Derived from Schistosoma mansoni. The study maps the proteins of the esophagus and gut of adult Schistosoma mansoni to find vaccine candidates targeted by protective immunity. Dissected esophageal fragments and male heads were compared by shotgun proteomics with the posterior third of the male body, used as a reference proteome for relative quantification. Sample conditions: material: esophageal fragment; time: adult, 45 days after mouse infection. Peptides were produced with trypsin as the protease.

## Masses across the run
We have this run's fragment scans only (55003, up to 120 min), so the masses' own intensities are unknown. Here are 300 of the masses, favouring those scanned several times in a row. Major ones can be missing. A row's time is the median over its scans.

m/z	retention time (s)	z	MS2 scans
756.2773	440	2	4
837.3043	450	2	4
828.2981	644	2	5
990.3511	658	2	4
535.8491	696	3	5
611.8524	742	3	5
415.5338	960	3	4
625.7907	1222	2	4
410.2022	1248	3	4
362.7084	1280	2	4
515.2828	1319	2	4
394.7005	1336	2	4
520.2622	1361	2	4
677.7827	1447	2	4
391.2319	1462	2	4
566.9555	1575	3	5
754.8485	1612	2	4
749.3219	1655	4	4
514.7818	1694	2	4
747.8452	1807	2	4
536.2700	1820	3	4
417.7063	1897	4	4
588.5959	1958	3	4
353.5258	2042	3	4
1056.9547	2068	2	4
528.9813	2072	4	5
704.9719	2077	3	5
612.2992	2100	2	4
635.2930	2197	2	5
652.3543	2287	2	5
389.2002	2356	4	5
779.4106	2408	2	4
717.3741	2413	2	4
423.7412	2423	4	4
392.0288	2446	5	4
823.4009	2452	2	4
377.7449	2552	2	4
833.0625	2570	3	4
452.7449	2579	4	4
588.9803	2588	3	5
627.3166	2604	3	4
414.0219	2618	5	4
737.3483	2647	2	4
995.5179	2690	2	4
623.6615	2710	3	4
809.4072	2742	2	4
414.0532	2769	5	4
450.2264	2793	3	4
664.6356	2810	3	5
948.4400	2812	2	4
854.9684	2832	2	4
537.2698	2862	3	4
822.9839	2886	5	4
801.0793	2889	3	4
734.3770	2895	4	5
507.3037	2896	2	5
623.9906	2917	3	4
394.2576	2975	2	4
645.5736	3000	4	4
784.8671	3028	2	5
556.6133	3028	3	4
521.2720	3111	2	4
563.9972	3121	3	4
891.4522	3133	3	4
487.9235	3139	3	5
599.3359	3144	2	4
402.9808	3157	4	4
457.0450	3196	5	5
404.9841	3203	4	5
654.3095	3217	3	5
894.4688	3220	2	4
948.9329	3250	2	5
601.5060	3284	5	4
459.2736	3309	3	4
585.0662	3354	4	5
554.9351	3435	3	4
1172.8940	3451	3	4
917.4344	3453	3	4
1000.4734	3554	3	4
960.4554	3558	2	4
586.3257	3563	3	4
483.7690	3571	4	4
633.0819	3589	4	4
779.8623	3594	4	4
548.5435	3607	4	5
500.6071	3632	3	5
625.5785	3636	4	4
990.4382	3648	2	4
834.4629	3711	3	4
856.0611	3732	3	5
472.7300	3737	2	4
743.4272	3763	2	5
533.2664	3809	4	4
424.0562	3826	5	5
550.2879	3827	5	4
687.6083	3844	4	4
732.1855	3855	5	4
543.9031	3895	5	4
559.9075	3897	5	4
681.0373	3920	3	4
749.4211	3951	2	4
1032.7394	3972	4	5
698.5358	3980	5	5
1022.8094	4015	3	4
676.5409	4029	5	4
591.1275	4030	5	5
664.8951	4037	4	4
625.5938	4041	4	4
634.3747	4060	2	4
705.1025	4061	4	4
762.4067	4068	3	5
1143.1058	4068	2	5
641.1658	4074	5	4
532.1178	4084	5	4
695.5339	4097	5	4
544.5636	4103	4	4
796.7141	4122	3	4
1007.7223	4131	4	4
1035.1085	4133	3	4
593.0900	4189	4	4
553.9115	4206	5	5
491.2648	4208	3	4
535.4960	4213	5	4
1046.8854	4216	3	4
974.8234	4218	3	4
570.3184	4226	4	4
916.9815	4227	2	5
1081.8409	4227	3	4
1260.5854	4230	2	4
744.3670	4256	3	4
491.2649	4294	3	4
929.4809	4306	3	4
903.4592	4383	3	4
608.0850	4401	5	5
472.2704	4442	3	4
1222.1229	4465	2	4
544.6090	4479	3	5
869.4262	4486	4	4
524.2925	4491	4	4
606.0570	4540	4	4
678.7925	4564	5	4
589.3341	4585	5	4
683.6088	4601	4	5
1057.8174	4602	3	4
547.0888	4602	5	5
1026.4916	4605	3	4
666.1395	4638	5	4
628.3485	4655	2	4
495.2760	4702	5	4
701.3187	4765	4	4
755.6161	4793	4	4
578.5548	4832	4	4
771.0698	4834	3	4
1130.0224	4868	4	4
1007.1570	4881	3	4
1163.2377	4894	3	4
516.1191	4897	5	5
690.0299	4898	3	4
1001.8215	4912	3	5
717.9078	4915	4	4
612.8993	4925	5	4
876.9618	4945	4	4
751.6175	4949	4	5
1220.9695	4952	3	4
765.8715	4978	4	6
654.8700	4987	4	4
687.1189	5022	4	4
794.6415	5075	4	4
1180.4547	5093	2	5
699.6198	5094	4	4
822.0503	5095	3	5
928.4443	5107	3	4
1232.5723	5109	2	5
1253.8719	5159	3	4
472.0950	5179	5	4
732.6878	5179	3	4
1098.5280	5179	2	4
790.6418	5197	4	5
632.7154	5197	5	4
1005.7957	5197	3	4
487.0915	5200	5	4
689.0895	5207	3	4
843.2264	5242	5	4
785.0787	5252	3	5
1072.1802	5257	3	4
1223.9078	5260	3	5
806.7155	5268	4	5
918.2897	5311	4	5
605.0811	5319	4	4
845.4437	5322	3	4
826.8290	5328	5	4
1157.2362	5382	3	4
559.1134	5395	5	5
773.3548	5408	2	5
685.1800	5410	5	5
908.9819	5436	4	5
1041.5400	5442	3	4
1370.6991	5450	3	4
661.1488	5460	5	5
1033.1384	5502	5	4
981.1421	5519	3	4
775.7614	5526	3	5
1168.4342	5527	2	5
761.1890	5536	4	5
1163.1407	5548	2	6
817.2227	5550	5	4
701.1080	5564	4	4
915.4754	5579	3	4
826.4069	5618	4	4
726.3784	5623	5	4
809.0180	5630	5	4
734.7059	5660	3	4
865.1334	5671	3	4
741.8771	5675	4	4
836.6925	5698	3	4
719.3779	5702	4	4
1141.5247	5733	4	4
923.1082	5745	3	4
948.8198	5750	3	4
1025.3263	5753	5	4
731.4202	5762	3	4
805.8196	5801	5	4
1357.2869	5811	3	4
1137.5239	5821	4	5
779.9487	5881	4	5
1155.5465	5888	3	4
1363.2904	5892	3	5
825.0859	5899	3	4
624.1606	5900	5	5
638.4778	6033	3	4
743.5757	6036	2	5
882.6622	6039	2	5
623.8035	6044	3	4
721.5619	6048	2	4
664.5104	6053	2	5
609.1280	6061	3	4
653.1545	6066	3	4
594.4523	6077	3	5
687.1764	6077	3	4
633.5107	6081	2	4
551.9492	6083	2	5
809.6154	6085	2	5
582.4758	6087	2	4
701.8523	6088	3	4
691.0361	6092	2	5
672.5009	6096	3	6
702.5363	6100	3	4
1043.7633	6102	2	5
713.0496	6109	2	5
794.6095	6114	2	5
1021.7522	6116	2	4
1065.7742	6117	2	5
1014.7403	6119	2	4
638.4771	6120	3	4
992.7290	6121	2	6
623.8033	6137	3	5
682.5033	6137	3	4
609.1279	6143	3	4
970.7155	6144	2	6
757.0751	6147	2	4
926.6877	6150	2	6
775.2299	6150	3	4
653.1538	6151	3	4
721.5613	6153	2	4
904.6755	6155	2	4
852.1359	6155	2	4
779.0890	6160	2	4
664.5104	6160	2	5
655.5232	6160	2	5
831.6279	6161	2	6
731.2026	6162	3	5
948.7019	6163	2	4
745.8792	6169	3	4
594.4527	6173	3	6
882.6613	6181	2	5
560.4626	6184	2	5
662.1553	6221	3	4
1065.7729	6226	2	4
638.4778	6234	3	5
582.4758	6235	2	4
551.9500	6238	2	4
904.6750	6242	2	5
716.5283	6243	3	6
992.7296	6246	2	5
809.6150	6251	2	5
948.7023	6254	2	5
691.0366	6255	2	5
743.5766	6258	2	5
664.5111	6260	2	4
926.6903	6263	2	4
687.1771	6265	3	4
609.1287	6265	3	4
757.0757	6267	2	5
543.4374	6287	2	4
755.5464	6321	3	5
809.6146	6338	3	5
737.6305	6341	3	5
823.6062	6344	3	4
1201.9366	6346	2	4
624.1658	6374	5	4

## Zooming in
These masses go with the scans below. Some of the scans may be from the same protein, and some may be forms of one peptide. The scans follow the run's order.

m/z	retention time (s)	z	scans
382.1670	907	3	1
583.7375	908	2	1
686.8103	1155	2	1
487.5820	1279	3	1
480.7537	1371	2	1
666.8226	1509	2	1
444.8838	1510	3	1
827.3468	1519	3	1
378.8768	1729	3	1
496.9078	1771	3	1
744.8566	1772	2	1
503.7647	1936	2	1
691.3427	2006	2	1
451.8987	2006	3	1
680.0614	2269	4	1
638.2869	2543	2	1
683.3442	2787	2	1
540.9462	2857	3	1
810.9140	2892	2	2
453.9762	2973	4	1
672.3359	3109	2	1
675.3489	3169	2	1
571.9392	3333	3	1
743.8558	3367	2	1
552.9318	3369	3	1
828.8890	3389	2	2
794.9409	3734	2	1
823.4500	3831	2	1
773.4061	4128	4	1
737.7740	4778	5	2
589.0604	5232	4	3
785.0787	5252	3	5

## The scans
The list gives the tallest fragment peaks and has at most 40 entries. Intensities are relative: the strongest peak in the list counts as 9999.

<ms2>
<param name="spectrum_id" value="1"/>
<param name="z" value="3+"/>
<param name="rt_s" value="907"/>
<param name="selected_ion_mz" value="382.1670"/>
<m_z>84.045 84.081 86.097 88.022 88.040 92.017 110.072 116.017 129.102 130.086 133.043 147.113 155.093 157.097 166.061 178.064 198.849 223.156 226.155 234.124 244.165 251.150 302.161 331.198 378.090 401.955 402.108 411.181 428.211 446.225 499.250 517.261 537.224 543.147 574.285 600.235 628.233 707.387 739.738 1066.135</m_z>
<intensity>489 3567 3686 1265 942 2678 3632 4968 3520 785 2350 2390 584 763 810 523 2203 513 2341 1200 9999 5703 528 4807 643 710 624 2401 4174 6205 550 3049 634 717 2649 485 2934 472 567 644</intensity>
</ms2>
Suggested sequence: LHC[+57.0215]C[+57.0215]GADSPK - 99%
Protein: Tetraspanin (Q8ITD7)
Labelled peaks: y2 244.165; y4 446.225; b2 251.150; y3 331.198; y4-H2O 428.211; imm L/I 86.097; imm H 110.072; imm K-NH3 84.081; y1-H2O 129.102; y5 517.261; b5 628.233; y6 574.285; b3 411.181; y1 147.113; imm C(cam) 133.043; y2-H2O 226.155; imm D 88.040; y1-NH3 130.086; y3-H2O²⁺ 157.097; int. C[+57.0215]C[+57.0215]G 378.090; y5-H2O 499.250; a2 223.156; a5 600.235

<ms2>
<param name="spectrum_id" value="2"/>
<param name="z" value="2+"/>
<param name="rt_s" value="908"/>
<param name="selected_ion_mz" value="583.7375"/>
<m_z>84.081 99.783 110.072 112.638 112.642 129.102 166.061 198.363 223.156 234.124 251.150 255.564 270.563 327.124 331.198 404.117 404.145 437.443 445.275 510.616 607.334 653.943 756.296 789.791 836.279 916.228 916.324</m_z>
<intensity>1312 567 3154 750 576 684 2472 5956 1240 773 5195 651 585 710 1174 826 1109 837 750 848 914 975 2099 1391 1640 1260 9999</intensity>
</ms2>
Suggested sequence: LHC[+57.0215]C[+57.0215]GADSPK and a sodium ion in place of a proton (+21.982 Da), position not fixed by the fragments - 40%
Protein: Tetraspanin (Q8ITD7), if the peptide is right
Labelled peaks: y8 916.324; b2 251.150; imm H 110.072; y7 756.296; b7 836.279; imm K-NH3 84.081; a2 223.156; y3 331.198; y1-H2O 129.102

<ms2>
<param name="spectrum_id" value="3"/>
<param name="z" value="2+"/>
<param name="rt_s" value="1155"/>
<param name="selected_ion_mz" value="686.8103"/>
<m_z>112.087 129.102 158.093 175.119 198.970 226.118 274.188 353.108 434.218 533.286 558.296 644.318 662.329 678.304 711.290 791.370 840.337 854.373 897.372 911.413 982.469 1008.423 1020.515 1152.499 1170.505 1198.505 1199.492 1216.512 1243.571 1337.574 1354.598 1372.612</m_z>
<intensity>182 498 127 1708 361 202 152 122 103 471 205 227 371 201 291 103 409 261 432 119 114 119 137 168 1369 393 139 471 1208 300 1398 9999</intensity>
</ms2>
Suggested sequence: ESNKTEEVC[+57.0215]VR with a sodium ion in place of a proton (+21.982 Da); the site is not settled - 90%
Protein: Triosephosphate isomerase (TPI, P48501)
Labelled peaks: precursor 1372.612; y1 175.119; a10 1170.505; y4 533.286; b7 840.337; b10 1198.505; y5 662.329; b6 711.290; y5-H2O 644.318; precursor-NH3²⁺ 678.304; imm R-NH3 112.087; y2 274.188; y8 1020.515; y1-NH3 158.093; b3 353.108; y6 791.370; y3 434.218

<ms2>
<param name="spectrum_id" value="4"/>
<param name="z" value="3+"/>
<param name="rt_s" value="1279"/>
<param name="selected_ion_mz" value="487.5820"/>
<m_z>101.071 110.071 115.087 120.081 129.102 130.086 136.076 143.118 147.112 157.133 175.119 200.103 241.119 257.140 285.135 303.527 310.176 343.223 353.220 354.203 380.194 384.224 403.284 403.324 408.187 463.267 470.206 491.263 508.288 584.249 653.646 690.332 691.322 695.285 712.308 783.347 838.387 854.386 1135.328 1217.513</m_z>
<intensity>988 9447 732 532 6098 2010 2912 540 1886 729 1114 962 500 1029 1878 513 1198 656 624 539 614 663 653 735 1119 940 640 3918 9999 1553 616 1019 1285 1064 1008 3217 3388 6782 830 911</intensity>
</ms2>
Suggested sequence: KEIHVAAQNC[+57.0215]YK - 99%
Protein: Triosephosphate isomerase (TPI, P48501)
Labelled peaks: b4 508.288; imm H 110.071; y7 854.386; y1-H2O 129.102; b4-NH3 491.263; y6 783.347; imm Y 136.076; y1-NH3 130.086; y1 147.112; y4 584.249; y2 310.176; y5-NH3 695.285; y5 712.308; imm Q 101.071; int. AQ 200.103; y3 470.206; b3-H2O 353.220; int. EIH 380.194; b3-NH3 354.203; b2-NH3 241.119

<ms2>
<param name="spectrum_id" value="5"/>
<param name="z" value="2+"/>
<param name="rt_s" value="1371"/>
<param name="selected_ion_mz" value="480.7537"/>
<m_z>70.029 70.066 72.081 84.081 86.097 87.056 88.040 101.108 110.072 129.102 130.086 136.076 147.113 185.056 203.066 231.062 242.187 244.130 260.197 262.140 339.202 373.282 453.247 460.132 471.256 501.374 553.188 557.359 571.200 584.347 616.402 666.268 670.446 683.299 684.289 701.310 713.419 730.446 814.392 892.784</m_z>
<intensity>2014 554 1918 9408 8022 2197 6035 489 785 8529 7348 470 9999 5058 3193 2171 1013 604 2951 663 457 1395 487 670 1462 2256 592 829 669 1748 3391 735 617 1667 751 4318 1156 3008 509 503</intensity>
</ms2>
Suggested sequence: DDNDKLLK - 99%
Protein: Triosephosphate isomerase (TPI, P48501)
Labelled peaks: y1 147.113; imm K-NH3 84.081; y1-H2O 129.102; imm L/I 86.097; y1-NH3 130.086; a1 88.040; b6 701.310; y5 616.402; a2 203.066; y6 730.446; y2 260.197; y4 501.374; imm N 87.056; b2 231.062; b6-H2O 683.299; int. NDKL 471.256; y3 373.282; y6-NH3 713.419; y2-H2O 242.187; b6-NH3 684.289; b4 460.132; b5-NH3 571.200; int. DK 244.130; b7 814.392; imm K 101.108

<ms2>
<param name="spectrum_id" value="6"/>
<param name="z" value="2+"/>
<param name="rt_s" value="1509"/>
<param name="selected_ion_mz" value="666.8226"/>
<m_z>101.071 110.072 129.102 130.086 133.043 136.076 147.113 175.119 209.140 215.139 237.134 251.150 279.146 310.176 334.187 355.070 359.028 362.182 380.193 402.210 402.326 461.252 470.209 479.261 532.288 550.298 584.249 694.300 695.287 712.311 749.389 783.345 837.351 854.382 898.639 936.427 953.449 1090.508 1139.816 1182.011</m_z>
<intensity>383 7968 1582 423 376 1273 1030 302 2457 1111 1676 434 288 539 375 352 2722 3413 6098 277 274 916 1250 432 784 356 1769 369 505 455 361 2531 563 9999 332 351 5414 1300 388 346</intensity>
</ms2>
Compared with scan 4, this peptide measures about 128.09 Da lighter. Shared peaks include that scan's y1, y2, y3, y4, y5, y6 and y7. Moved by the same mass: that scan's b4 to 380.193 (b3 here).
Suggested sequence: EIHVAAQNC[+57.0215]YK - 99%
Protein: Triosephosphate isomerase (TPI, P48501)
Labelled peaks: y7 854.382; imm H 110.072; b3 380.193; y8 953.449; b3-H2O 362.182; y6 783.345; int. HV-CO 209.140; y4 584.249; int. HV 237.134; y1-H2O 129.102; y9 1090.508; imm Y 136.076; y3 470.209; a2 215.139; y1 147.113; b4-H2O 461.252; b5-H2O 532.288; y7-NH3 837.351; y2 310.176; y5-NH3 695.287; y5 712.311; int. IH 251.150; b4 479.261; y1-NH3 130.086; imm Q 101.071; imm C(cam) 133.043; b7 749.389; b5 550.298; y8-NH3 936.427

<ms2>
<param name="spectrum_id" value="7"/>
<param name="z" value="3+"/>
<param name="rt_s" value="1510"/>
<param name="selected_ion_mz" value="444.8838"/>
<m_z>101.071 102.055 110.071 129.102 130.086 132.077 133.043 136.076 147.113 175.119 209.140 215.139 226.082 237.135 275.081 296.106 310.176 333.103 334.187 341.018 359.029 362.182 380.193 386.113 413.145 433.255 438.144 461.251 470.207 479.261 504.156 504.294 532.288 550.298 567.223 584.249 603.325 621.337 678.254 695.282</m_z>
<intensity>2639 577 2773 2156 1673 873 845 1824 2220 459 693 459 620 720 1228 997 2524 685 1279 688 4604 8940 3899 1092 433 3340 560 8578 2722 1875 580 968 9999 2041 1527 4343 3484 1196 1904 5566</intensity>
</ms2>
The same neutral mass as scan 6, at another charge and at about the same time. Shared peaks include that scan's b3, b4, b5, y1, y2, y3 and y4.
Suggested sequence: EIHVAAQNC[+57.0215]YK - 99%
Protein: Triosephosphate isomerase (TPI, P48501)
Labelled peaks: b5-H2O 532.288; b3-H2O 362.182; b4-H2O 461.251; y5-NH3 695.282; y4 584.249; b3 380.193; b6-H2O 603.325; imm H 110.071; y3 470.207; imm Q 101.071; y2 310.176; y1 147.113; y1-H2O 129.102; b5 550.298; b4 479.261; imm Y 136.076; y1-NH3 130.086; y4-NH3 567.223; int. NC[+57.0215] 275.081; b6 621.337; imm C(cam) 133.043; int. HV 237.135; int. HV-CO 209.140; a1 102.055; int. NC[+57.0215]Y 438.144; a2 215.139

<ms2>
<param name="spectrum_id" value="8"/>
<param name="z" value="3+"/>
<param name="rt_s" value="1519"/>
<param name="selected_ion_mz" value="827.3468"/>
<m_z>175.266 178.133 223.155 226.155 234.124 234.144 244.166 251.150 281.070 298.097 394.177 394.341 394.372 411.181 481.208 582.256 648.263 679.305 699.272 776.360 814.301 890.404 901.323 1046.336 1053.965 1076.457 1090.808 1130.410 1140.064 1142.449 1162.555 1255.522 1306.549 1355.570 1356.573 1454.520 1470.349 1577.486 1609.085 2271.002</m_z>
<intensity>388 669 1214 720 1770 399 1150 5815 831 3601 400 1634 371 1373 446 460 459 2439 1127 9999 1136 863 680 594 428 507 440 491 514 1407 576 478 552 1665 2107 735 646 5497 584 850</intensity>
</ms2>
Suggested sequence: LHC[+57.0215]C[+57.0215]GADSPKDYGENPPTSC[+57.0215]SK - 99%
Protein: Tetraspanin (Q8ITD7)
Labelled peaks: y7 776.360; b2 251.150; int. HC[+57.0215] 298.097; y6 679.305; b3 411.181; a2 223.155; b7 814.301; b6 699.272; y8 890.404; int. PK 226.155; b8 901.323; y10 1076.457; y5 582.256; y4 481.208; y3 394.177; y2 234.144

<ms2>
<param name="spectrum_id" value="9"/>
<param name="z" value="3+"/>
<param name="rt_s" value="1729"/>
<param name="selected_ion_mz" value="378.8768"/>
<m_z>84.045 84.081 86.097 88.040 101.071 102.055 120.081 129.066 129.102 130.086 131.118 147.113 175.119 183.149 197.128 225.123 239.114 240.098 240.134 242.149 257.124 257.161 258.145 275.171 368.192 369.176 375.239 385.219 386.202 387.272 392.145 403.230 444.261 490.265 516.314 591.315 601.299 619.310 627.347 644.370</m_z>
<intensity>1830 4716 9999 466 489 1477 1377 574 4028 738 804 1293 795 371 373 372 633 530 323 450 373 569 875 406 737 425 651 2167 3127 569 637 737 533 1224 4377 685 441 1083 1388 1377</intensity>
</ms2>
Suggested sequence: KVFDEIQQK - 99%
Protein: Tetraspanin (Q8ITD7)
Labelled peaks: imm L/I 86.097; imm K-NH3 84.081; y4 516.314; y1-H2O 129.102; y3-NH3 386.202; y3-H2O 385.219; imm E-H2O 84.045; imm E 102.055; y5-H2O 627.347; imm F 120.081; y1 147.113; b4 490.265; b5 619.310; y2-NH3 258.145; y1-NH3 130.086; y3 403.230; a5 591.315; b3 375.239; int. FDE 392.145; y2-H2O 257.161; imm Q 101.071; imm D 88.040; int. IQ 242.149; b5-H2O 601.299; y2 275.171; int. QQ 257.124

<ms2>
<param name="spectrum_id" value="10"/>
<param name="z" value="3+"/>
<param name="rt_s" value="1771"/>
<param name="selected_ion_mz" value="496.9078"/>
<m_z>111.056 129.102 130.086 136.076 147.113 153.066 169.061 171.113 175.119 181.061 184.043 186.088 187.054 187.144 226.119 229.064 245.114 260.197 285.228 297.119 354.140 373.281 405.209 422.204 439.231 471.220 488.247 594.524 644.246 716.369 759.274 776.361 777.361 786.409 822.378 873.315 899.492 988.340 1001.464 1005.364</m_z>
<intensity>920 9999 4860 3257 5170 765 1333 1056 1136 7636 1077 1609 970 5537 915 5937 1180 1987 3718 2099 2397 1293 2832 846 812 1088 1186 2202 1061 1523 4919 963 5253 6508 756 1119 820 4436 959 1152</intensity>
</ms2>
Against scan 5, the neutral mass is about 528.21 Da heavier. The peaks in common include that scan's y1, y2 and y3. Shifted by that mass: that scan's b2 to 759.274 (b7 here), b4 to 988.340 (b9 here).
Suggested sequence: MN[-17.0265]GSRDDNDKLLK - 70%
Protein: Triosephosphate isomerase (TPI, P48501), if the peptide is right
Labelled peaks: y1-H2O 129.102; b2 229.064; y3²⁺ 187.144; y1 147.113; b7 759.274; y1-NH3 130.086; b9 988.340; y2 260.197; y3 373.281; b8 873.315; b6 644.246

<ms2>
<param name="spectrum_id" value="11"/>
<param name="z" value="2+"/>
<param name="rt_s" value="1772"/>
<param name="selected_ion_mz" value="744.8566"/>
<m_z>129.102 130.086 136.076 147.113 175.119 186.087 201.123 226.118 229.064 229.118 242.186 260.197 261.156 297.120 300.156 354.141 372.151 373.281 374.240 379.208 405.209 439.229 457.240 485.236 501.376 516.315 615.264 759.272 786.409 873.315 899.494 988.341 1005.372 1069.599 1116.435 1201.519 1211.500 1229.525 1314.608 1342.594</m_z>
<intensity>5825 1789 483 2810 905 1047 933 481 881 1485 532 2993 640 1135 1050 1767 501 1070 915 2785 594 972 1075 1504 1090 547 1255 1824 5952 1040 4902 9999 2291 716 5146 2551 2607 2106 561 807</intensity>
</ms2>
Compared with scan 5, the neutral mass is about 528.21 Da heavier. The peaks in common include that scan's y1, y2, y3 and y4. Moved by the same mass: that scan's b2 to 759.272 (b7 here), b4 to 988.341 (b9 here), b6 to 1229.525 (b11 here), b7 to 1342.594 (b12 here).
Suggested sequence: MN[-17.0265]GSRDDNDKLLK - 70%
Protein: Triosephosphate isomerase (TPI, P48501), if the peptide is right
Labelled peaks: b9 988.341; y1-H2O 129.102; b10 1116.435; y2 260.197; y1 147.113; b11-H2O 1211.500; a11 1201.519; b11 1229.525; b7 759.272; y1-NH3 130.086; b11²⁺ 615.264; y4 501.376; y3 373.281; b8 873.315; b2 229.064; b12 1342.594; a12 1314.608; y2-H2O 242.186

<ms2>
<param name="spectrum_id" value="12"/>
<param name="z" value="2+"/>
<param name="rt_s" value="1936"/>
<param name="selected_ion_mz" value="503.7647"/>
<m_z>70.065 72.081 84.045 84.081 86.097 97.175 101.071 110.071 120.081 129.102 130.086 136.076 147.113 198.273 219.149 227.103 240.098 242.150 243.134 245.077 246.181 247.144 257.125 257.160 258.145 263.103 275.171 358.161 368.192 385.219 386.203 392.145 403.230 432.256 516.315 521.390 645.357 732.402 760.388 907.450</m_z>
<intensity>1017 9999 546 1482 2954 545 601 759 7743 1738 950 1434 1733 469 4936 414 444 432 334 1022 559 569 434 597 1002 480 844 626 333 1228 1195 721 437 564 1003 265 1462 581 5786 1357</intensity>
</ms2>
Compared with scan 9, this peptide measures about 128.09 Da lighter. Shared peaks include that scan's y1, y2, y3 and y4. Shifted by that mass: that scan's b3 to 247.144 (b2 here).
Suggested sequence: VFDEIQQK - 99%
Protein: Tetraspanin (Q8ITD7)
Labelled peaks: imm V 72.081; imm F 120.081; y6 760.388; a2 219.149; imm L/I 86.097; y1-H2O 129.102; y1 147.113; imm K-NH3 84.081; y5 645.357; y7 907.450; y3-H2O 385.219; y3-NH3 386.203; int. DE 245.077; y4 516.315; y2-NH3 258.145; y1-NH3 130.086; y2 275.171; int. FDE 392.145; int. DEI 358.161; imm Q 101.071; y2-H2O 257.160; b2 247.144; imm E-H2O 84.045; int. FD 263.103; y3 403.230; int. QQ 257.125; int. IQ 242.150; int. EI 243.134

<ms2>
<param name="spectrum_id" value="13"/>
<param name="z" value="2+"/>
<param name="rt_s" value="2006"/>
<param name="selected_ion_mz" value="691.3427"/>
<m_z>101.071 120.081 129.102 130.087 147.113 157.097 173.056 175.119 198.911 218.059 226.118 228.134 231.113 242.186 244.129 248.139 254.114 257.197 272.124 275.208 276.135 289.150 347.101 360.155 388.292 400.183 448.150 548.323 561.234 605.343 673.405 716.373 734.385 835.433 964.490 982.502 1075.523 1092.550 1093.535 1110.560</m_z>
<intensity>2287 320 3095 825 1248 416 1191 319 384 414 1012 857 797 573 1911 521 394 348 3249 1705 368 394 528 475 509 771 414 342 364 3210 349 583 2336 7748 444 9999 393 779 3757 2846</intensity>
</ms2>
Suggested sequence: DGVQFTEGC[+57.0215]IKK - 99%
Protein: Tetraspanin (Q8ITD7)
Labelled peaks: y8 982.502; y7 835.433; y9-NH3 1093.535; b3 272.124; y5 605.343; y1-H2O 129.102; y9 1110.560; y6 734.385; imm Q 101.071; a3 244.129; y2 275.208; y1 147.113; b2 173.056; int. VQ 228.134; y1-NH3 130.087; y9-H2O 1092.550; b4 400.183; y6-H2O 716.373; int. IK 242.186; int. EGC[+57.0215] 347.101; int. QF-CO 248.139; y3 388.292; y8-H2O 964.490; int. GV 157.097; int. TEGC[+57.0215] 448.150; int. GC[+57.0215] 218.059; b3-H2O 254.114; int. QF 276.135; y2-H2O 257.197; y4 548.323; imm F 120.081

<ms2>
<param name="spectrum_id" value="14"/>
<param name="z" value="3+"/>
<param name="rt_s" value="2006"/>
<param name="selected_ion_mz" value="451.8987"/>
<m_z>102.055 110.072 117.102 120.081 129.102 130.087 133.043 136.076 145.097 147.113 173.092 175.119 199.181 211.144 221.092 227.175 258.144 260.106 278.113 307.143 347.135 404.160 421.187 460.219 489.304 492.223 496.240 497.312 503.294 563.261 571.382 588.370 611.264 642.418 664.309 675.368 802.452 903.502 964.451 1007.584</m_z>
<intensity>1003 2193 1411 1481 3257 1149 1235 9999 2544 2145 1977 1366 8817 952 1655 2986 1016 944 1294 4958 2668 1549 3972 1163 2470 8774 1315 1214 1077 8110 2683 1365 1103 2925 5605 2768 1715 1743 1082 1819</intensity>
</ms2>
Suggested sequence: IIYGGSVTAANC[+57.0215]K - 99%
Protein: Triosephosphate isomerase (TPI, P48501)
Labelled peaks: imm Y 136.076; a2 199.181; y4 492.223; y5 563.261; y6 664.309; y2 307.143; y3 421.187; y1-H2O 129.102; b2 227.175; int. TA-CO 145.097; y1 147.113; int. TA 173.092; int. YG 221.092; y3-NH3 404.160; int. YGG 278.113; imm C(cam) 133.043; y1-NH3 130.087; y10 964.451

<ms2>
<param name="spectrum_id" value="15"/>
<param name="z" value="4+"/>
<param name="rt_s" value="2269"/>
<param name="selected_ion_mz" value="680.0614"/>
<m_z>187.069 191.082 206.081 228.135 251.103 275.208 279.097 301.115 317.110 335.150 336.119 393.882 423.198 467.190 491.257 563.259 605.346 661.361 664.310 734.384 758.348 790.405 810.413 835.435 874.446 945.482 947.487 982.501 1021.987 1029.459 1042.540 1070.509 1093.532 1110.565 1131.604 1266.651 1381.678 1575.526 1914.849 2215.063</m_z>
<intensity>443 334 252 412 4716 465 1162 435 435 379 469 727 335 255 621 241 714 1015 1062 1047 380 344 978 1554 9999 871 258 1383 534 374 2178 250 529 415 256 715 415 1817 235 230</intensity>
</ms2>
Compared with scan 13, this peptide measures about 1335.55 Da heavier. The peaks in common include that scan's y2, y5, y6, y7, y8 and y9.
Suggested sequence: DYGENPPTSC[+57.0215]SKDGVQFTEGC[+57.0215]IKK - 90%
Protein: Tetraspanin (Q8ITD7)
Labelled peaks: a2 251.103; y7 835.435; y8 982.501; b2 279.097; y6 734.384; y11 1266.651; y5 605.346; y9-NH3 1093.532; b3 336.119; y2 275.208; int. GEN 301.115; y9 1110.565; y12 1381.678
Further peaks fit a co-eluting peptide: DSGGPAPLTVEC[+57.0215]R [z=2] - b4 317.110; y2 335.150; y4 563.259; y5 664.310; y7 874.446; y8 945.482; y9 1042.540

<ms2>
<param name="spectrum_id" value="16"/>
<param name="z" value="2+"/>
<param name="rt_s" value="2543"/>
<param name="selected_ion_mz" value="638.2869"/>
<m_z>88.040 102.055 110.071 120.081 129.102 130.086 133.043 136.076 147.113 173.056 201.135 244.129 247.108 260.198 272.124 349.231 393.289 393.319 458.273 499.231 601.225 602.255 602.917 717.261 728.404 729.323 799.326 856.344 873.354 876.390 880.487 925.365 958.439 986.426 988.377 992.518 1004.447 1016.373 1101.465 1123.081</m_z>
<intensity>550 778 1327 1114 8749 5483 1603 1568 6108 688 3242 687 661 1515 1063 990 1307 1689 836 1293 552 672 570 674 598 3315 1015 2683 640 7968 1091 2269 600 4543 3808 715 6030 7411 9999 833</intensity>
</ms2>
Against scan 13, this peptide measures about 106.11 Da lighter. The peaks in common include that scan's b2, b3 and y1. Moved by the same mass: scan 13's y7 to 729.323 (y6 here), y8 to 876.390 (y7 here), y9 to 1004.447 (y8 here).
Suggested sequence: DGVQFTEGC[+57.0215]IK plus a sodium ion in place of a proton (+21.982 Da), site not determined - 90%
Protein: Tetraspanin (Q8ITD7)
Labelled peaks: y1-H2O 129.102; y7 876.390; b9 1016.373; y1 147.113; y8 1004.447; y1-NH3 130.086; a9 988.377; y6 729.323; b8 856.344; imm C(cam) 133.043; y2 260.198; imm F 120.081; b3 272.124; b7 799.326; b2 173.056; a3 244.129; a1 88.040

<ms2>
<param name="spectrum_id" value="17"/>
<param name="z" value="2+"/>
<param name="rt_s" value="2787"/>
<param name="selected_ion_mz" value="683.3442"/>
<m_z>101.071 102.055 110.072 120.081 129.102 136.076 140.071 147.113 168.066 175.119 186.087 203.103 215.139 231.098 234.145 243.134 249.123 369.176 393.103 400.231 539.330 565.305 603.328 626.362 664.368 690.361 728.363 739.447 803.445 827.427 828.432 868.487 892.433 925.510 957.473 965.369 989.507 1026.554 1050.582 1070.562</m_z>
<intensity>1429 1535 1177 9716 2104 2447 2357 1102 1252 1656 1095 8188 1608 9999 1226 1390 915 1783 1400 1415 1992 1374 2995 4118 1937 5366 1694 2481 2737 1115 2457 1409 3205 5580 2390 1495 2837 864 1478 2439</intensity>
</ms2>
Suggested sequence: GAFTGEISPAM[+15.9949]IR - 90%
Protein: Triosephosphate isomerase (TPI, P48501)
Labelled peaks: imm F 120.081; y9-CH4SO 925.510; y6 690.361; y6-CH4SO 626.362; y5 603.328; y9 989.507; y7 803.445; y7-CH4SO 739.447; y5-CH4SO 539.330; y1 175.119; imm E 102.055; a2 101.071; y8-CH4SO 868.487; y10-CH4SO 1026.554

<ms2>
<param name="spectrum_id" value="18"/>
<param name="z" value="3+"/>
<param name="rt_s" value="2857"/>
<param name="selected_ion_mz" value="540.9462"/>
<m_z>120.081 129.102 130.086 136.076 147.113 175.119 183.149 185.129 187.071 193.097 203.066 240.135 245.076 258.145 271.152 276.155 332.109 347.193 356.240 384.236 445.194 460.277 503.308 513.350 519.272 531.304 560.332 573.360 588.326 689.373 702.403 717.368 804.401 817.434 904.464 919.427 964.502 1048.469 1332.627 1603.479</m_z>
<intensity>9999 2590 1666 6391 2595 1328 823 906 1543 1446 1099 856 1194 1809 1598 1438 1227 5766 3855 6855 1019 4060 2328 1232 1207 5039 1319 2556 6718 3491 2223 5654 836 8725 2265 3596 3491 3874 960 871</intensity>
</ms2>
Suggested sequence: RNIFGESDELIAEK - 99%
Protein: Triosephosphate isomerase (TPI, P48501)
Labelled peaks: imm F 120.081; y7 817.434; b3 384.236; b5 588.326; y3 347.193; b6 717.368; b4 531.304; y4 460.277; b9 1048.469; a3 356.240; b8 919.427; a6 689.373; y1 147.113; y1-H2O 129.102; y5 573.360; a4 503.308; y8 904.464; y6 702.403; y2-H2O 258.145; y1-NH3 130.086; b2 271.152; int. GE 187.071; y2 276.155; a5 560.332; int. ESD 332.109; int. DE 245.076; int. SD 203.066; int. SDEL 445.194; int. IA 185.129; b7 804.401

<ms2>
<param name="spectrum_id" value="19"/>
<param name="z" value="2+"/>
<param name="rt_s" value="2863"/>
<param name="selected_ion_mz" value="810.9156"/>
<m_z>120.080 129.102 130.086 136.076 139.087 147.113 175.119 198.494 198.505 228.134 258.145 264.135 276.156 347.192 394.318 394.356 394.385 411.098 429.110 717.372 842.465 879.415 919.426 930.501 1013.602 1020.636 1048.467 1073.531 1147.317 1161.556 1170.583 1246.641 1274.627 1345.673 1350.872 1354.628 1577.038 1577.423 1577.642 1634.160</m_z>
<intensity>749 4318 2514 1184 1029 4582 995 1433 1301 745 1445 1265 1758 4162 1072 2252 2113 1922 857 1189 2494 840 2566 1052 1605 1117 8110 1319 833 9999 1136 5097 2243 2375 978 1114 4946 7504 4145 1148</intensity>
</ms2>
Same neutral mass as scan 18, at another charge and at about the same time. The peaks in common include that scan's b6, b8, b9, y1, y2 and y3.
Suggested sequence: RNIFGESDELIAEK - 99%
Protein: Triosephosphate isomerase (TPI, P48501)
Labelled peaks: b10 1161.556; b9 1048.467; a11 1246.641; y1 147.113; y1-H2O 129.102; y3 347.192; b8 919.426; y1-NH3 130.086; b12 1345.673; b11 1274.627; y2 276.156; y2-H2O 258.145; b6 717.372; imm F 120.080; int. NI 228.134

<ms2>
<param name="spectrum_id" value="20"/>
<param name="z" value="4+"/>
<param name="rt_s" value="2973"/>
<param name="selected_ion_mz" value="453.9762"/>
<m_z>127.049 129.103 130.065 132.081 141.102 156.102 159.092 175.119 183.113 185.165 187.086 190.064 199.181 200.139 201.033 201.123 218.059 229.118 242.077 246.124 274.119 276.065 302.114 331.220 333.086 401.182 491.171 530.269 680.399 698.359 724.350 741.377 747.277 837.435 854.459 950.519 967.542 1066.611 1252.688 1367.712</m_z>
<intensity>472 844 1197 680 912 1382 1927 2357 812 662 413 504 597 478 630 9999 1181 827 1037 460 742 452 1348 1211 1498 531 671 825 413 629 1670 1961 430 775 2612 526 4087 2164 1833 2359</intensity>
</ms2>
Suggested sequence: DIGC[+57.0215]DWVILGHSERR - 99%
Protein: Triosephosphate isomerase (TPI, P48501)
Labelled peaks: a2 201.123; y8 967.542; y7 854.459; y11 1367.712; y1 175.119; y9 1066.611; y6 741.377; imm W 159.092; y10 1252.688; y6-NH3 724.350; int. GC[+57.0215]D 333.086; int. DW 302.114; y2 331.220; int. GC[+57.0215] 218.059; b2 229.118; y4-NH3 530.269; y7-NH3 837.435; int. DW-CO 274.119; int. DWV 401.182; y8-NH3 950.519; int. GC[+57.0215]-CO 190.064; int. C[+57.0215]D 276.065; b6 747.277

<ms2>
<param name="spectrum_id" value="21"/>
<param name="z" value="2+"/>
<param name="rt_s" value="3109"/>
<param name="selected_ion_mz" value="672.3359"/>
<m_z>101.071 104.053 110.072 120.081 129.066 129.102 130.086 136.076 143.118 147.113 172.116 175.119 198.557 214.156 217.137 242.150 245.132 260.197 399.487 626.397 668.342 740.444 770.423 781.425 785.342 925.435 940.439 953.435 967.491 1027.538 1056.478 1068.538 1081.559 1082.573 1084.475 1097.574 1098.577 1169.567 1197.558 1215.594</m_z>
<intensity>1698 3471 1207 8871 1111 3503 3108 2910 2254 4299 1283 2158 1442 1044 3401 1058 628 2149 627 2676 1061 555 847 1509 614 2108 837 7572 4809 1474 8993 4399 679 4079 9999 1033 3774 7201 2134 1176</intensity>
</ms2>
Suggested sequence: none found

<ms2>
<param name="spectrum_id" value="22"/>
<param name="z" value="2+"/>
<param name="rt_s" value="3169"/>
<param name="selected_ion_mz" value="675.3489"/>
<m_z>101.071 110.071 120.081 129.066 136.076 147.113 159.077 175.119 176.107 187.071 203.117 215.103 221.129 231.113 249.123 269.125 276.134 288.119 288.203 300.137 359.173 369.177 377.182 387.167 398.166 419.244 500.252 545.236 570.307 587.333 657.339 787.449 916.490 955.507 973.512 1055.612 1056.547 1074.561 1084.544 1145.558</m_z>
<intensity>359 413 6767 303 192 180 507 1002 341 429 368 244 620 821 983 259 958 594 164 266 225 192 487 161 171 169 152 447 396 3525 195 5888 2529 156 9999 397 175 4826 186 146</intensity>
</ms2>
Against scan 17, this peptide measures about 15.99 Da lighter. Recurring here: scan 17's y1. Moved by the same mass: scan 17's y5 to 587.333, y7 to 787.449, y9 to 973.512.
Suggested sequence: GAFTGEISPAMIR - 99%
Protein: Triosephosphate isomerase (TPI, P48501)
Labelled peaks: y9 973.512; imm F 120.081; y7 787.449; y10 1074.561; y5 587.333; y8 916.490; y1 175.119; int. FT 249.123; b3 276.134; int. FT-H2O 231.113; int. FT-CO 221.129; int. TGE 288.119; int. TG 159.077; b4 377.182; b6-H2O 545.236; int. GE 187.071; y5-NH3 570.307; a2 101.071; b2 129.066; int. PAM 300.137; b4-H2O 359.173; y6-NH3 657.339; y10-H2O 1056.547; y3 419.244; y2 288.203; int. SPAM 387.167; y9-H2O 955.507

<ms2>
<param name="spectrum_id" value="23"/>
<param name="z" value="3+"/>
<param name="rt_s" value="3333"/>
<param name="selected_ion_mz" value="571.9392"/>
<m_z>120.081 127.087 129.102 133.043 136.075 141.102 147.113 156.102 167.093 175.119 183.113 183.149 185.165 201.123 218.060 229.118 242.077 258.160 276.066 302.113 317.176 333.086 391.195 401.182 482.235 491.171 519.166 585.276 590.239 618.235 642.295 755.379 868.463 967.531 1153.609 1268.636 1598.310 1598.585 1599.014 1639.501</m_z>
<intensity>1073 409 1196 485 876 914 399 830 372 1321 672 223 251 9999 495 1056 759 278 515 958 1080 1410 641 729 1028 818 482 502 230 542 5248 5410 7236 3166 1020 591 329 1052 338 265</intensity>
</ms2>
Against scan 20, this peptide measures about 99.08 Da lighter. The peaks in common include that scan's b2 and y1. Shifted by that mass: that scan's y6 to 642.295 (y5 here), y7 to 755.379 (y6 here), y8 to 868.463 (y7 here), y9 to 967.531 (y8 here), y10 to 1153.609 (y9 here).
Suggested sequence: DIGC[+57.0215]DWVILGH[+57.0215]SER - 75%
Protein: Triosephosphate isomerase (TPI, P48501), if the peptide is right
Labelled peaks: a2 201.123; y7 868.463; y6 755.379; y5 642.295; y8 967.531; int. GC[+57.0215]D 333.086; y1 175.119; b2 229.118; y9 1153.609; int. DW 302.113; int. DWV 401.182; y3 391.195; y10 1268.636; int. C[+57.0215]D 276.066; y4 585.276; int. GC[+57.0215] 218.060; imm C(cam) 133.043; int. GC[+57.0215]DW 519.166

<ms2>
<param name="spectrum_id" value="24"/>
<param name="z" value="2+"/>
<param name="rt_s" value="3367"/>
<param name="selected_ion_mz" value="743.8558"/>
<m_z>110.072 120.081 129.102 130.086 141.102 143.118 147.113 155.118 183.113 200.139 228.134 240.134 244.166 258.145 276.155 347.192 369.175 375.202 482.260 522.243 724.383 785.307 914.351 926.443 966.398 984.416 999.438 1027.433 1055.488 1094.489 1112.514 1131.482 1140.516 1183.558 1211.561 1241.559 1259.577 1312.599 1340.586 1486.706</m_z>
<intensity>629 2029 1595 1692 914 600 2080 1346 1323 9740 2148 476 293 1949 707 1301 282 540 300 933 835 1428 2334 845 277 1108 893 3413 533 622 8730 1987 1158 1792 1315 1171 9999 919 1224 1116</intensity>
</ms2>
Relative to scan 19, the neutral mass is about 134.12 Da lighter. Recurring here: scan 19's y1, y2 and y3. Moved by the same mass: that scan's b9 to 914.351 (b8 here), b10 to 1027.433 (b9 here), b11 to 1140.516 (b10 here), b12 to 1211.561 (b11 here).
Suggested sequence: NIFGESDELIAEK with a sodium ion in place of a proton (+21.982 Da); the site is not settled - 90%
Protein: Triosephosphate isomerase (TPI, P48501)
Labelled peaks: y11 1259.577; a2 200.139; y10 1112.514; b9 1027.433; b8 914.351; b2 228.134; y1 147.113; imm F 120.081; y2-H2O 258.145; a11 1183.558; y1-NH3 130.086; y1-H2O 129.102; b11 1211.561; y3 347.192; b12 1340.586; y11-H2O 1241.559; b10 1140.516; precursor 1486.706; a12 1312.599; a9 999.438; y8 926.443; y6 724.383; y2 276.155; y10-H2O 1094.489; b3 375.202; y9 1055.488

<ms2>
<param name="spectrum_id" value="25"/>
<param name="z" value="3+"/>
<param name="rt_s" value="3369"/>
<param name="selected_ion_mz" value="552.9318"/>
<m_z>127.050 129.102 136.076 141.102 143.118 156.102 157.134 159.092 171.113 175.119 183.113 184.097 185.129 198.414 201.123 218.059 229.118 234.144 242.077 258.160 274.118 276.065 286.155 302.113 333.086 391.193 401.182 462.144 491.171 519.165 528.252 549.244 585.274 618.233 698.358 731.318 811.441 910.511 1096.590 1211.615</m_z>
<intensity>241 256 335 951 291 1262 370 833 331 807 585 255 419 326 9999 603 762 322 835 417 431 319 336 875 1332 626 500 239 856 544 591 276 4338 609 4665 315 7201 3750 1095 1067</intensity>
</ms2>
Relative to scan 20, the neutral mass is about 156.10 Da lighter. The peaks in common include that scan's b2 and y1. Moved by the same mass: scan 20's y6 to 585.274 (y5 here), y7 to 698.358 (y6 here), y8 to 811.441 (y7 here), y9 to 910.511 (y8 here), y10 to 1096.590 (y9 here).
Suggested sequence: DIGC[+57.0215]DWVILGHSER - 99%
Protein: Triosephosphate isomerase (TPI, P48501)
Labelled peaks: a2 201.123; y7 811.441; y6 698.358; y5 585.274; y8 910.511; int. GC[+57.0215]D 333.086; y9 1096.590; y10 1211.615; int. DW 302.113; imm W 159.092; y1 175.119; b2 229.118; y3 391.193; int. GC[+57.0215] 218.059; y4 528.252; int. GC[+57.0215]DW 519.165; int. DWV 401.182; int. DW-CO 274.118; int. WV-CO 258.160; int. WV 286.155; int. IG 171.113; int. C[+57.0215]D 276.065; int. IG-CO 143.118; int. C[+57.0215]DW 462.144

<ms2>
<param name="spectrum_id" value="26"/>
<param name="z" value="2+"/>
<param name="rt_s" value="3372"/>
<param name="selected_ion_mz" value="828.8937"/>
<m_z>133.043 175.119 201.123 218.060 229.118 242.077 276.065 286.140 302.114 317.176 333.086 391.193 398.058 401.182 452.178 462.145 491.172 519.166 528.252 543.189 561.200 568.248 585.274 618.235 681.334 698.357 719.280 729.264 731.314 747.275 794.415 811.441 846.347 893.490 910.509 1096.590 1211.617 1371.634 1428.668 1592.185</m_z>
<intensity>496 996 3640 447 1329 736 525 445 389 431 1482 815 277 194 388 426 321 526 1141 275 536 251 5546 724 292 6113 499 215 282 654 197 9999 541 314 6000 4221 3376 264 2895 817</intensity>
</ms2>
The same neutral mass as scan 25, at another charge and at about the same time. The peaks in common include that scan's y3, y4, y5, y6, y7, y8, y9 and y10.
Suggested sequence: DIGC[+57.0215]DWVILGHSER - 99%
Protein: Triosephosphate isomerase (TPI, P48501)
Labelled peaks: y7 811.441; y6 698.357; y8 910.509; y5 585.274; y9 1096.590; a2 201.123; y10 1211.617; y12 1428.668; int. GC[+57.0215]D 333.086; b2 229.118; y4 528.252; y1 175.119; y3 391.193; b6 747.275; b7 846.347; b5 561.200; int. GC[+57.0215]DW 519.166; int. C[+57.0215]D 276.065; a6 719.280; imm C(cam) 133.043; int. GC[+57.0215] 218.060; b3 286.140; int. C[+57.0215]DW 462.145; int. DW 302.114; y8-NH3 893.490; y6-NH3 681.334; b5-H2O 543.189; y5-NH3 568.248; b6-H2O 729.264; y7-NH3 794.415; int. DWV 401.182

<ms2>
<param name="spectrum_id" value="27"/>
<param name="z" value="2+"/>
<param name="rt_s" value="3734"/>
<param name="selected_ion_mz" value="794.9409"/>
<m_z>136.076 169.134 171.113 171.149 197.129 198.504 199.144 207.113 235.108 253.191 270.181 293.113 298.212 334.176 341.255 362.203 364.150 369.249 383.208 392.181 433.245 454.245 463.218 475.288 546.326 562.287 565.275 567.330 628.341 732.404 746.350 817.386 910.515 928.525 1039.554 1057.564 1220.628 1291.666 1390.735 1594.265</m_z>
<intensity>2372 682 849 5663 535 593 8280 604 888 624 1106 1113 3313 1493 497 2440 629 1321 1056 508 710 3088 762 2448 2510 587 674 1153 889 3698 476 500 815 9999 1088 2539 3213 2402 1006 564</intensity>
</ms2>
Suggested sequence: VVVAYEPVWAIGTGK - 99%
Protein: Triosephosphate isomerase (TPI, P48501)
Labelled peaks: y9 928.525; b2 199.144; a2 171.149; y7 732.404; b3 298.212; y11 1220.628; int. PVWA 454.245; y10 1057.564; y6 546.326; y5 475.288; y4 362.203; y12 1291.666; imm Y 136.076; int. VAY 334.176; b4 369.249; int. PVWAI 567.330; int. YE 293.113; int. VVA 270.181; y10-H2O 1039.554; int. PVW 383.208; y13 1390.735; int. AY 235.108; int. VA 171.113; y9-H2O 910.515; int. VAYE 463.218; int. VVAY 433.245; int. PV-CO 169.134; int. AYE 364.150; int. AY-CO 207.113; int. PV 197.129; a4 341.255

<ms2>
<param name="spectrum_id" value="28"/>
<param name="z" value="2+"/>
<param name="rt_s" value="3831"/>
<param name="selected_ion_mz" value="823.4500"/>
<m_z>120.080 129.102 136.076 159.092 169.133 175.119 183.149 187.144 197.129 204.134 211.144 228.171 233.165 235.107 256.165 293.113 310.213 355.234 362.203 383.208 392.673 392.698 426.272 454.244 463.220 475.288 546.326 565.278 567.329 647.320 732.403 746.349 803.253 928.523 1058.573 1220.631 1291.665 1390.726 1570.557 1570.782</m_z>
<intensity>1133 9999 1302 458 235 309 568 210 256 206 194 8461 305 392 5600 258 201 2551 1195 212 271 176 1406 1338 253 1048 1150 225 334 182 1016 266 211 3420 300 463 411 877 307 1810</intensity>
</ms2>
Against scan 27, the neutral mass is about 57.02 Da heavier. Recurring here: scan 27's y4, y5, y6, y7, y9, y11, y12 and y13. Shifted by that mass: scan 27's b2 to 256.165, b3 to 355.234, b4 to 426.272.
Suggested sequence: [+57.0215]-VVVAYEPVWAIGTGK - 75%
Protein: Triosephosphate isomerase (TPI, P48501), if the peptide is right
Labelled peaks: a1 129.102; a2 228.171; b2 256.165; y9 928.523; b3 355.234; b4 426.272; int. PVWA 454.244; imm Y 136.076; y4 362.203; y6 546.326; y5 475.288; y7 732.403; y13 1390.726; y11 1220.631; imm W 159.092; y12 1291.665; int. AY 235.107; int. PVWAI 567.329; int. YE 293.113; int. PV 197.129; int. VAYE 463.220; int. PV-CO 169.133; int. PVW 383.208; y2 204.134

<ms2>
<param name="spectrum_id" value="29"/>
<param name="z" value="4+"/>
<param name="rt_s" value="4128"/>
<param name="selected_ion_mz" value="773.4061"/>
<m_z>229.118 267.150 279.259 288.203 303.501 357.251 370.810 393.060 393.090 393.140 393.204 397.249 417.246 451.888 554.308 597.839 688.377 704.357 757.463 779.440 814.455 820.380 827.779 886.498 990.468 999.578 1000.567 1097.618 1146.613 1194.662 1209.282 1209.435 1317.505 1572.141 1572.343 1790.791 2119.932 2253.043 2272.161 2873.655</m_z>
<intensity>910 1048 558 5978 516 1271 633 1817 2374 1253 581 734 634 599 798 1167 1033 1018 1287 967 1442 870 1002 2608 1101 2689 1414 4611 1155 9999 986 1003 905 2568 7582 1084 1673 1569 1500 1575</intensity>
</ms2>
Suggested sequence: KLLSEAHFDDNTEVLIAPPSVFLHEIR - 90%
Protein: Triosephosphate isomerase (TPI, P48501)
Labelled peaks: y10 1194.662; y2 288.203; y9 1097.618; y6 814.455; y8 1000.567; y10²⁺ 597.839; b7 779.440; y4 554.308; y3 417.246

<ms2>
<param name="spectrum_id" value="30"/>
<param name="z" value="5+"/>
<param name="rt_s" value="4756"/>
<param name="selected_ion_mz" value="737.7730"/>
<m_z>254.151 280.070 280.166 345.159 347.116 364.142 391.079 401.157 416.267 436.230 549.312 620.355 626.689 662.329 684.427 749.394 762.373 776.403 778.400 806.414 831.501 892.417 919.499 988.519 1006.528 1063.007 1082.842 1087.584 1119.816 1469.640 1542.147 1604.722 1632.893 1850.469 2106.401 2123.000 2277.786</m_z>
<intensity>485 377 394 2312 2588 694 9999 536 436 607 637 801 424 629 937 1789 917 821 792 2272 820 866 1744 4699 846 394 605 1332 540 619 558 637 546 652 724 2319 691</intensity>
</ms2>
Suggested sequence: VQHALAEGLSVIAC[+57.0215]IGETLSERESNKTEEVC[+57.0215]VR - 90%
Protein: Triosephosphate isomerase (TPI, P48501)
Labelled peaks: b10-H2O 988.519; y18 2123.000; int. IAC[+57.0215] 345.159; b8 806.414; b7 749.394; b9 919.499; b11-H2O 1087.584; y7 892.417; b10 1006.528; b6 620.355; b5 549.312; y5 662.329; b4 436.230

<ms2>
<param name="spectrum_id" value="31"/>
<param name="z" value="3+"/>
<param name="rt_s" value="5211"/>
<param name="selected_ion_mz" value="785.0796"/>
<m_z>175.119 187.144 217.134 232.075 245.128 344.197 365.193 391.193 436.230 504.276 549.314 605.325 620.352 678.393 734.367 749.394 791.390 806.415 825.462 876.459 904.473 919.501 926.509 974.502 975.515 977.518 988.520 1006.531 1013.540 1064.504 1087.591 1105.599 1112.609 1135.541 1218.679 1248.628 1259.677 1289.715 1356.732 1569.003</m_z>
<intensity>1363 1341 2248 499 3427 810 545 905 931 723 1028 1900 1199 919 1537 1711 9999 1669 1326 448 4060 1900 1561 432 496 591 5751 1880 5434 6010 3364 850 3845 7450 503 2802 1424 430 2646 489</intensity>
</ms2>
Relative to scan 30, this peptide measures about 1331.61 Da lighter. The peaks in common include scan 30's b4, b5, b6, b7, b8, b9 and b10. Moved by the same mass: that scan's y18 to 791.390 (y7 here).
Suggested sequence: VQHALAEGLSVIAC[+57.0215]IGETLSER - 99%
Protein: Triosephosphate isomerase (TPI, P48501)
Labelled peaks: y7 791.390; y10 1135.541; y9 1064.504; b10-H2O 988.520; y8 904.473; b11-H2O 1087.591; y11 1248.628; y5 605.325; b9 919.501; b10 1006.531; b7 749.394; b8 806.415; y6 734.367; y1 175.119; b6 620.352; b5 549.314; b4 436.230; y3 391.193; b11 1105.599; y4 504.276; b3 365.193; b12 1218.679; int. AC[+57.0215] 232.075; b13 1289.715
Further peaks fit a co-eluting peptide: TIPFVSTFAAFLTR [z=2] - y6 678.393; y7 825.462; y8 926.509; y9 1013.540; y10 1112.609; y11 1259.677; y12 1356.732

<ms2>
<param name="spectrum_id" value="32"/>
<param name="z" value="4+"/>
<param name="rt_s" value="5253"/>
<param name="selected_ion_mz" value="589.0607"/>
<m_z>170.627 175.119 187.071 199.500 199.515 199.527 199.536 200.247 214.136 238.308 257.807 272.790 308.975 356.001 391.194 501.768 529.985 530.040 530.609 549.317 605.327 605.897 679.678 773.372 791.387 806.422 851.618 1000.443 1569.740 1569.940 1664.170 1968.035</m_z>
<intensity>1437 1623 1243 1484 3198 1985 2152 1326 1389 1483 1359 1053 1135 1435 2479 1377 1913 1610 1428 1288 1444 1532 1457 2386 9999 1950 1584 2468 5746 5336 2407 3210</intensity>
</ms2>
Same neutral mass as scan 31, at another charge. Shared peaks include that scan's b5, b8, y1, y3, y5 and y7.
Suggested sequence: VQHALAEGLSVIAC[+57.0215]IGETLSER - 90%
Protein: Triosephosphate isomerase (TPI, P48501)
Labelled peaks: y7 791.387; y3 391.194; y7-H2O 773.372; b8 806.422; y1 175.119; y5 605.327; b5 549.317

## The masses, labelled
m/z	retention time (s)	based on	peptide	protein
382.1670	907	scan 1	LHC[+57.0215]C[+57.0215]GADSPK	Tetraspanin (Q8ITD7)
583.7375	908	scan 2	LHC[+57.0215]C[+57.0215]GADSPK with a sodium ion in place of a proton (+21.982 Da) (unlocalised) (only a guess)	Tetraspanin (Q8ITD7), if the peptide is right
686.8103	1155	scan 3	ESNKTEEVC[+57.0215]VR + a sodium ion in place of a proton (+21.982 Da) (site open)	TPI
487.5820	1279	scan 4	KEIHVAAQNC[+57.0215]YK	TPI
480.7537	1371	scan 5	DDNDKLLK	TPI
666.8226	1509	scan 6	EIHVAAQNC[+57.0215]YK	TPI
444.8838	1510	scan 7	EIHVAAQNC[+57.0215]YK	TPI
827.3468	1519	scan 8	LHC[+57.0215]C[+57.0215]GADSPKDYGENPPTSC[+57.0215]SK	Tetraspanin (Q8ITD7)
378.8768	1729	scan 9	KVFDEIQQK	Tetraspanin (Q8ITD7)
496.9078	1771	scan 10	MN[-17.0265]GSRDDNDKLLK (uncertain)	TPI, if the peptide is right
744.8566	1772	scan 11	MN[-17.0265]GSRDDNDKLLK (uncertain)	TPI, if the peptide is right
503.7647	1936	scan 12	VFDEIQQK	Tetraspanin (Q8ITD7)
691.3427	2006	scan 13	DGVQFTEGC[+57.0215]IKK	Tetraspanin (Q8ITD7)
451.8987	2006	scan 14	IIYGGSVTAANC[+57.0215]K	TPI
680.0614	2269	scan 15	DYGENPPTSC[+57.0215]SKDGVQFTEGC[+57.0215]IKK	Tetraspanin (Q8ITD7)
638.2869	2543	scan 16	DGVQFTEGC[+57.0215]IK + a sodium ion in place of a proton (+21.982 Da) (site open)	Tetraspanin (Q8ITD7)
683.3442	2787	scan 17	GAFTGEISPAM[+15.9949]IR	TPI
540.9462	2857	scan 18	RNIFGESDELIAEK	TPI
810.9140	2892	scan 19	RNIFGESDELIAEK	TPI
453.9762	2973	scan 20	DIGC[+57.0215]DWVILGHSERR	TPI
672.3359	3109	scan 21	unlabelled	-
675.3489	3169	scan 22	GAFTGEISPAMIR	TPI
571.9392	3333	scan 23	DIGC[+57.0215]DWVILGH[+57.0215]SER (uncertain)	TPI, if the peptide is right
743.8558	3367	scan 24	NIFGESDELIAEK plus a sodium ion in place of a proton (+21.982 Da), site not determined	TPI
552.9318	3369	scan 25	DIGC[+57.0215]DWVILGHSER	TPI
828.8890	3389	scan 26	DIGC[+57.0215]DWVILGHSER	TPI
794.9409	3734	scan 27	VVVAYEPVWAIGTGK	TPI
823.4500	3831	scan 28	[+57.0215]-VVVAYEPVWAIGTGK (uncertain)	TPI, if the peptide is right
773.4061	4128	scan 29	KLLSEAHFDDNTEVLIAPPSVFLHEIR	TPI
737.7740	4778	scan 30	VQHALAEGLSVIAC[+57.0215]IGETLSERESNKTEEVC[+57.0215]VR	TPI
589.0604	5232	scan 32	VQHALAEGLSVIAC[+57.0215]IGETLSER	TPI
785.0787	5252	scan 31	VQHALAEGLSVIAC[+57.0215]IGETLSER	TPI

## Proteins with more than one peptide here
- Scans 1, 8, 9, 12, 13, 15 and 16: 7 peptides of Tetraspanin (Q8ITD7). These scans cover residues 134-176 of its 239 residues. Scan 2 may belong here too.
- Scans 3, 4, 5, 6, 7, 14, 17, 18, 19, 20, 22, 24, 25, 26, 27, 29, 30, 31 and 32: 14 peptides of Triosephosphate isomerase (TPI, P48501). These scans cover residues 20-53, 58-69, 73-146, 164-178 and 210-222 of its 253 residues. Scans 10, 11, 23 and 28 may belong here too.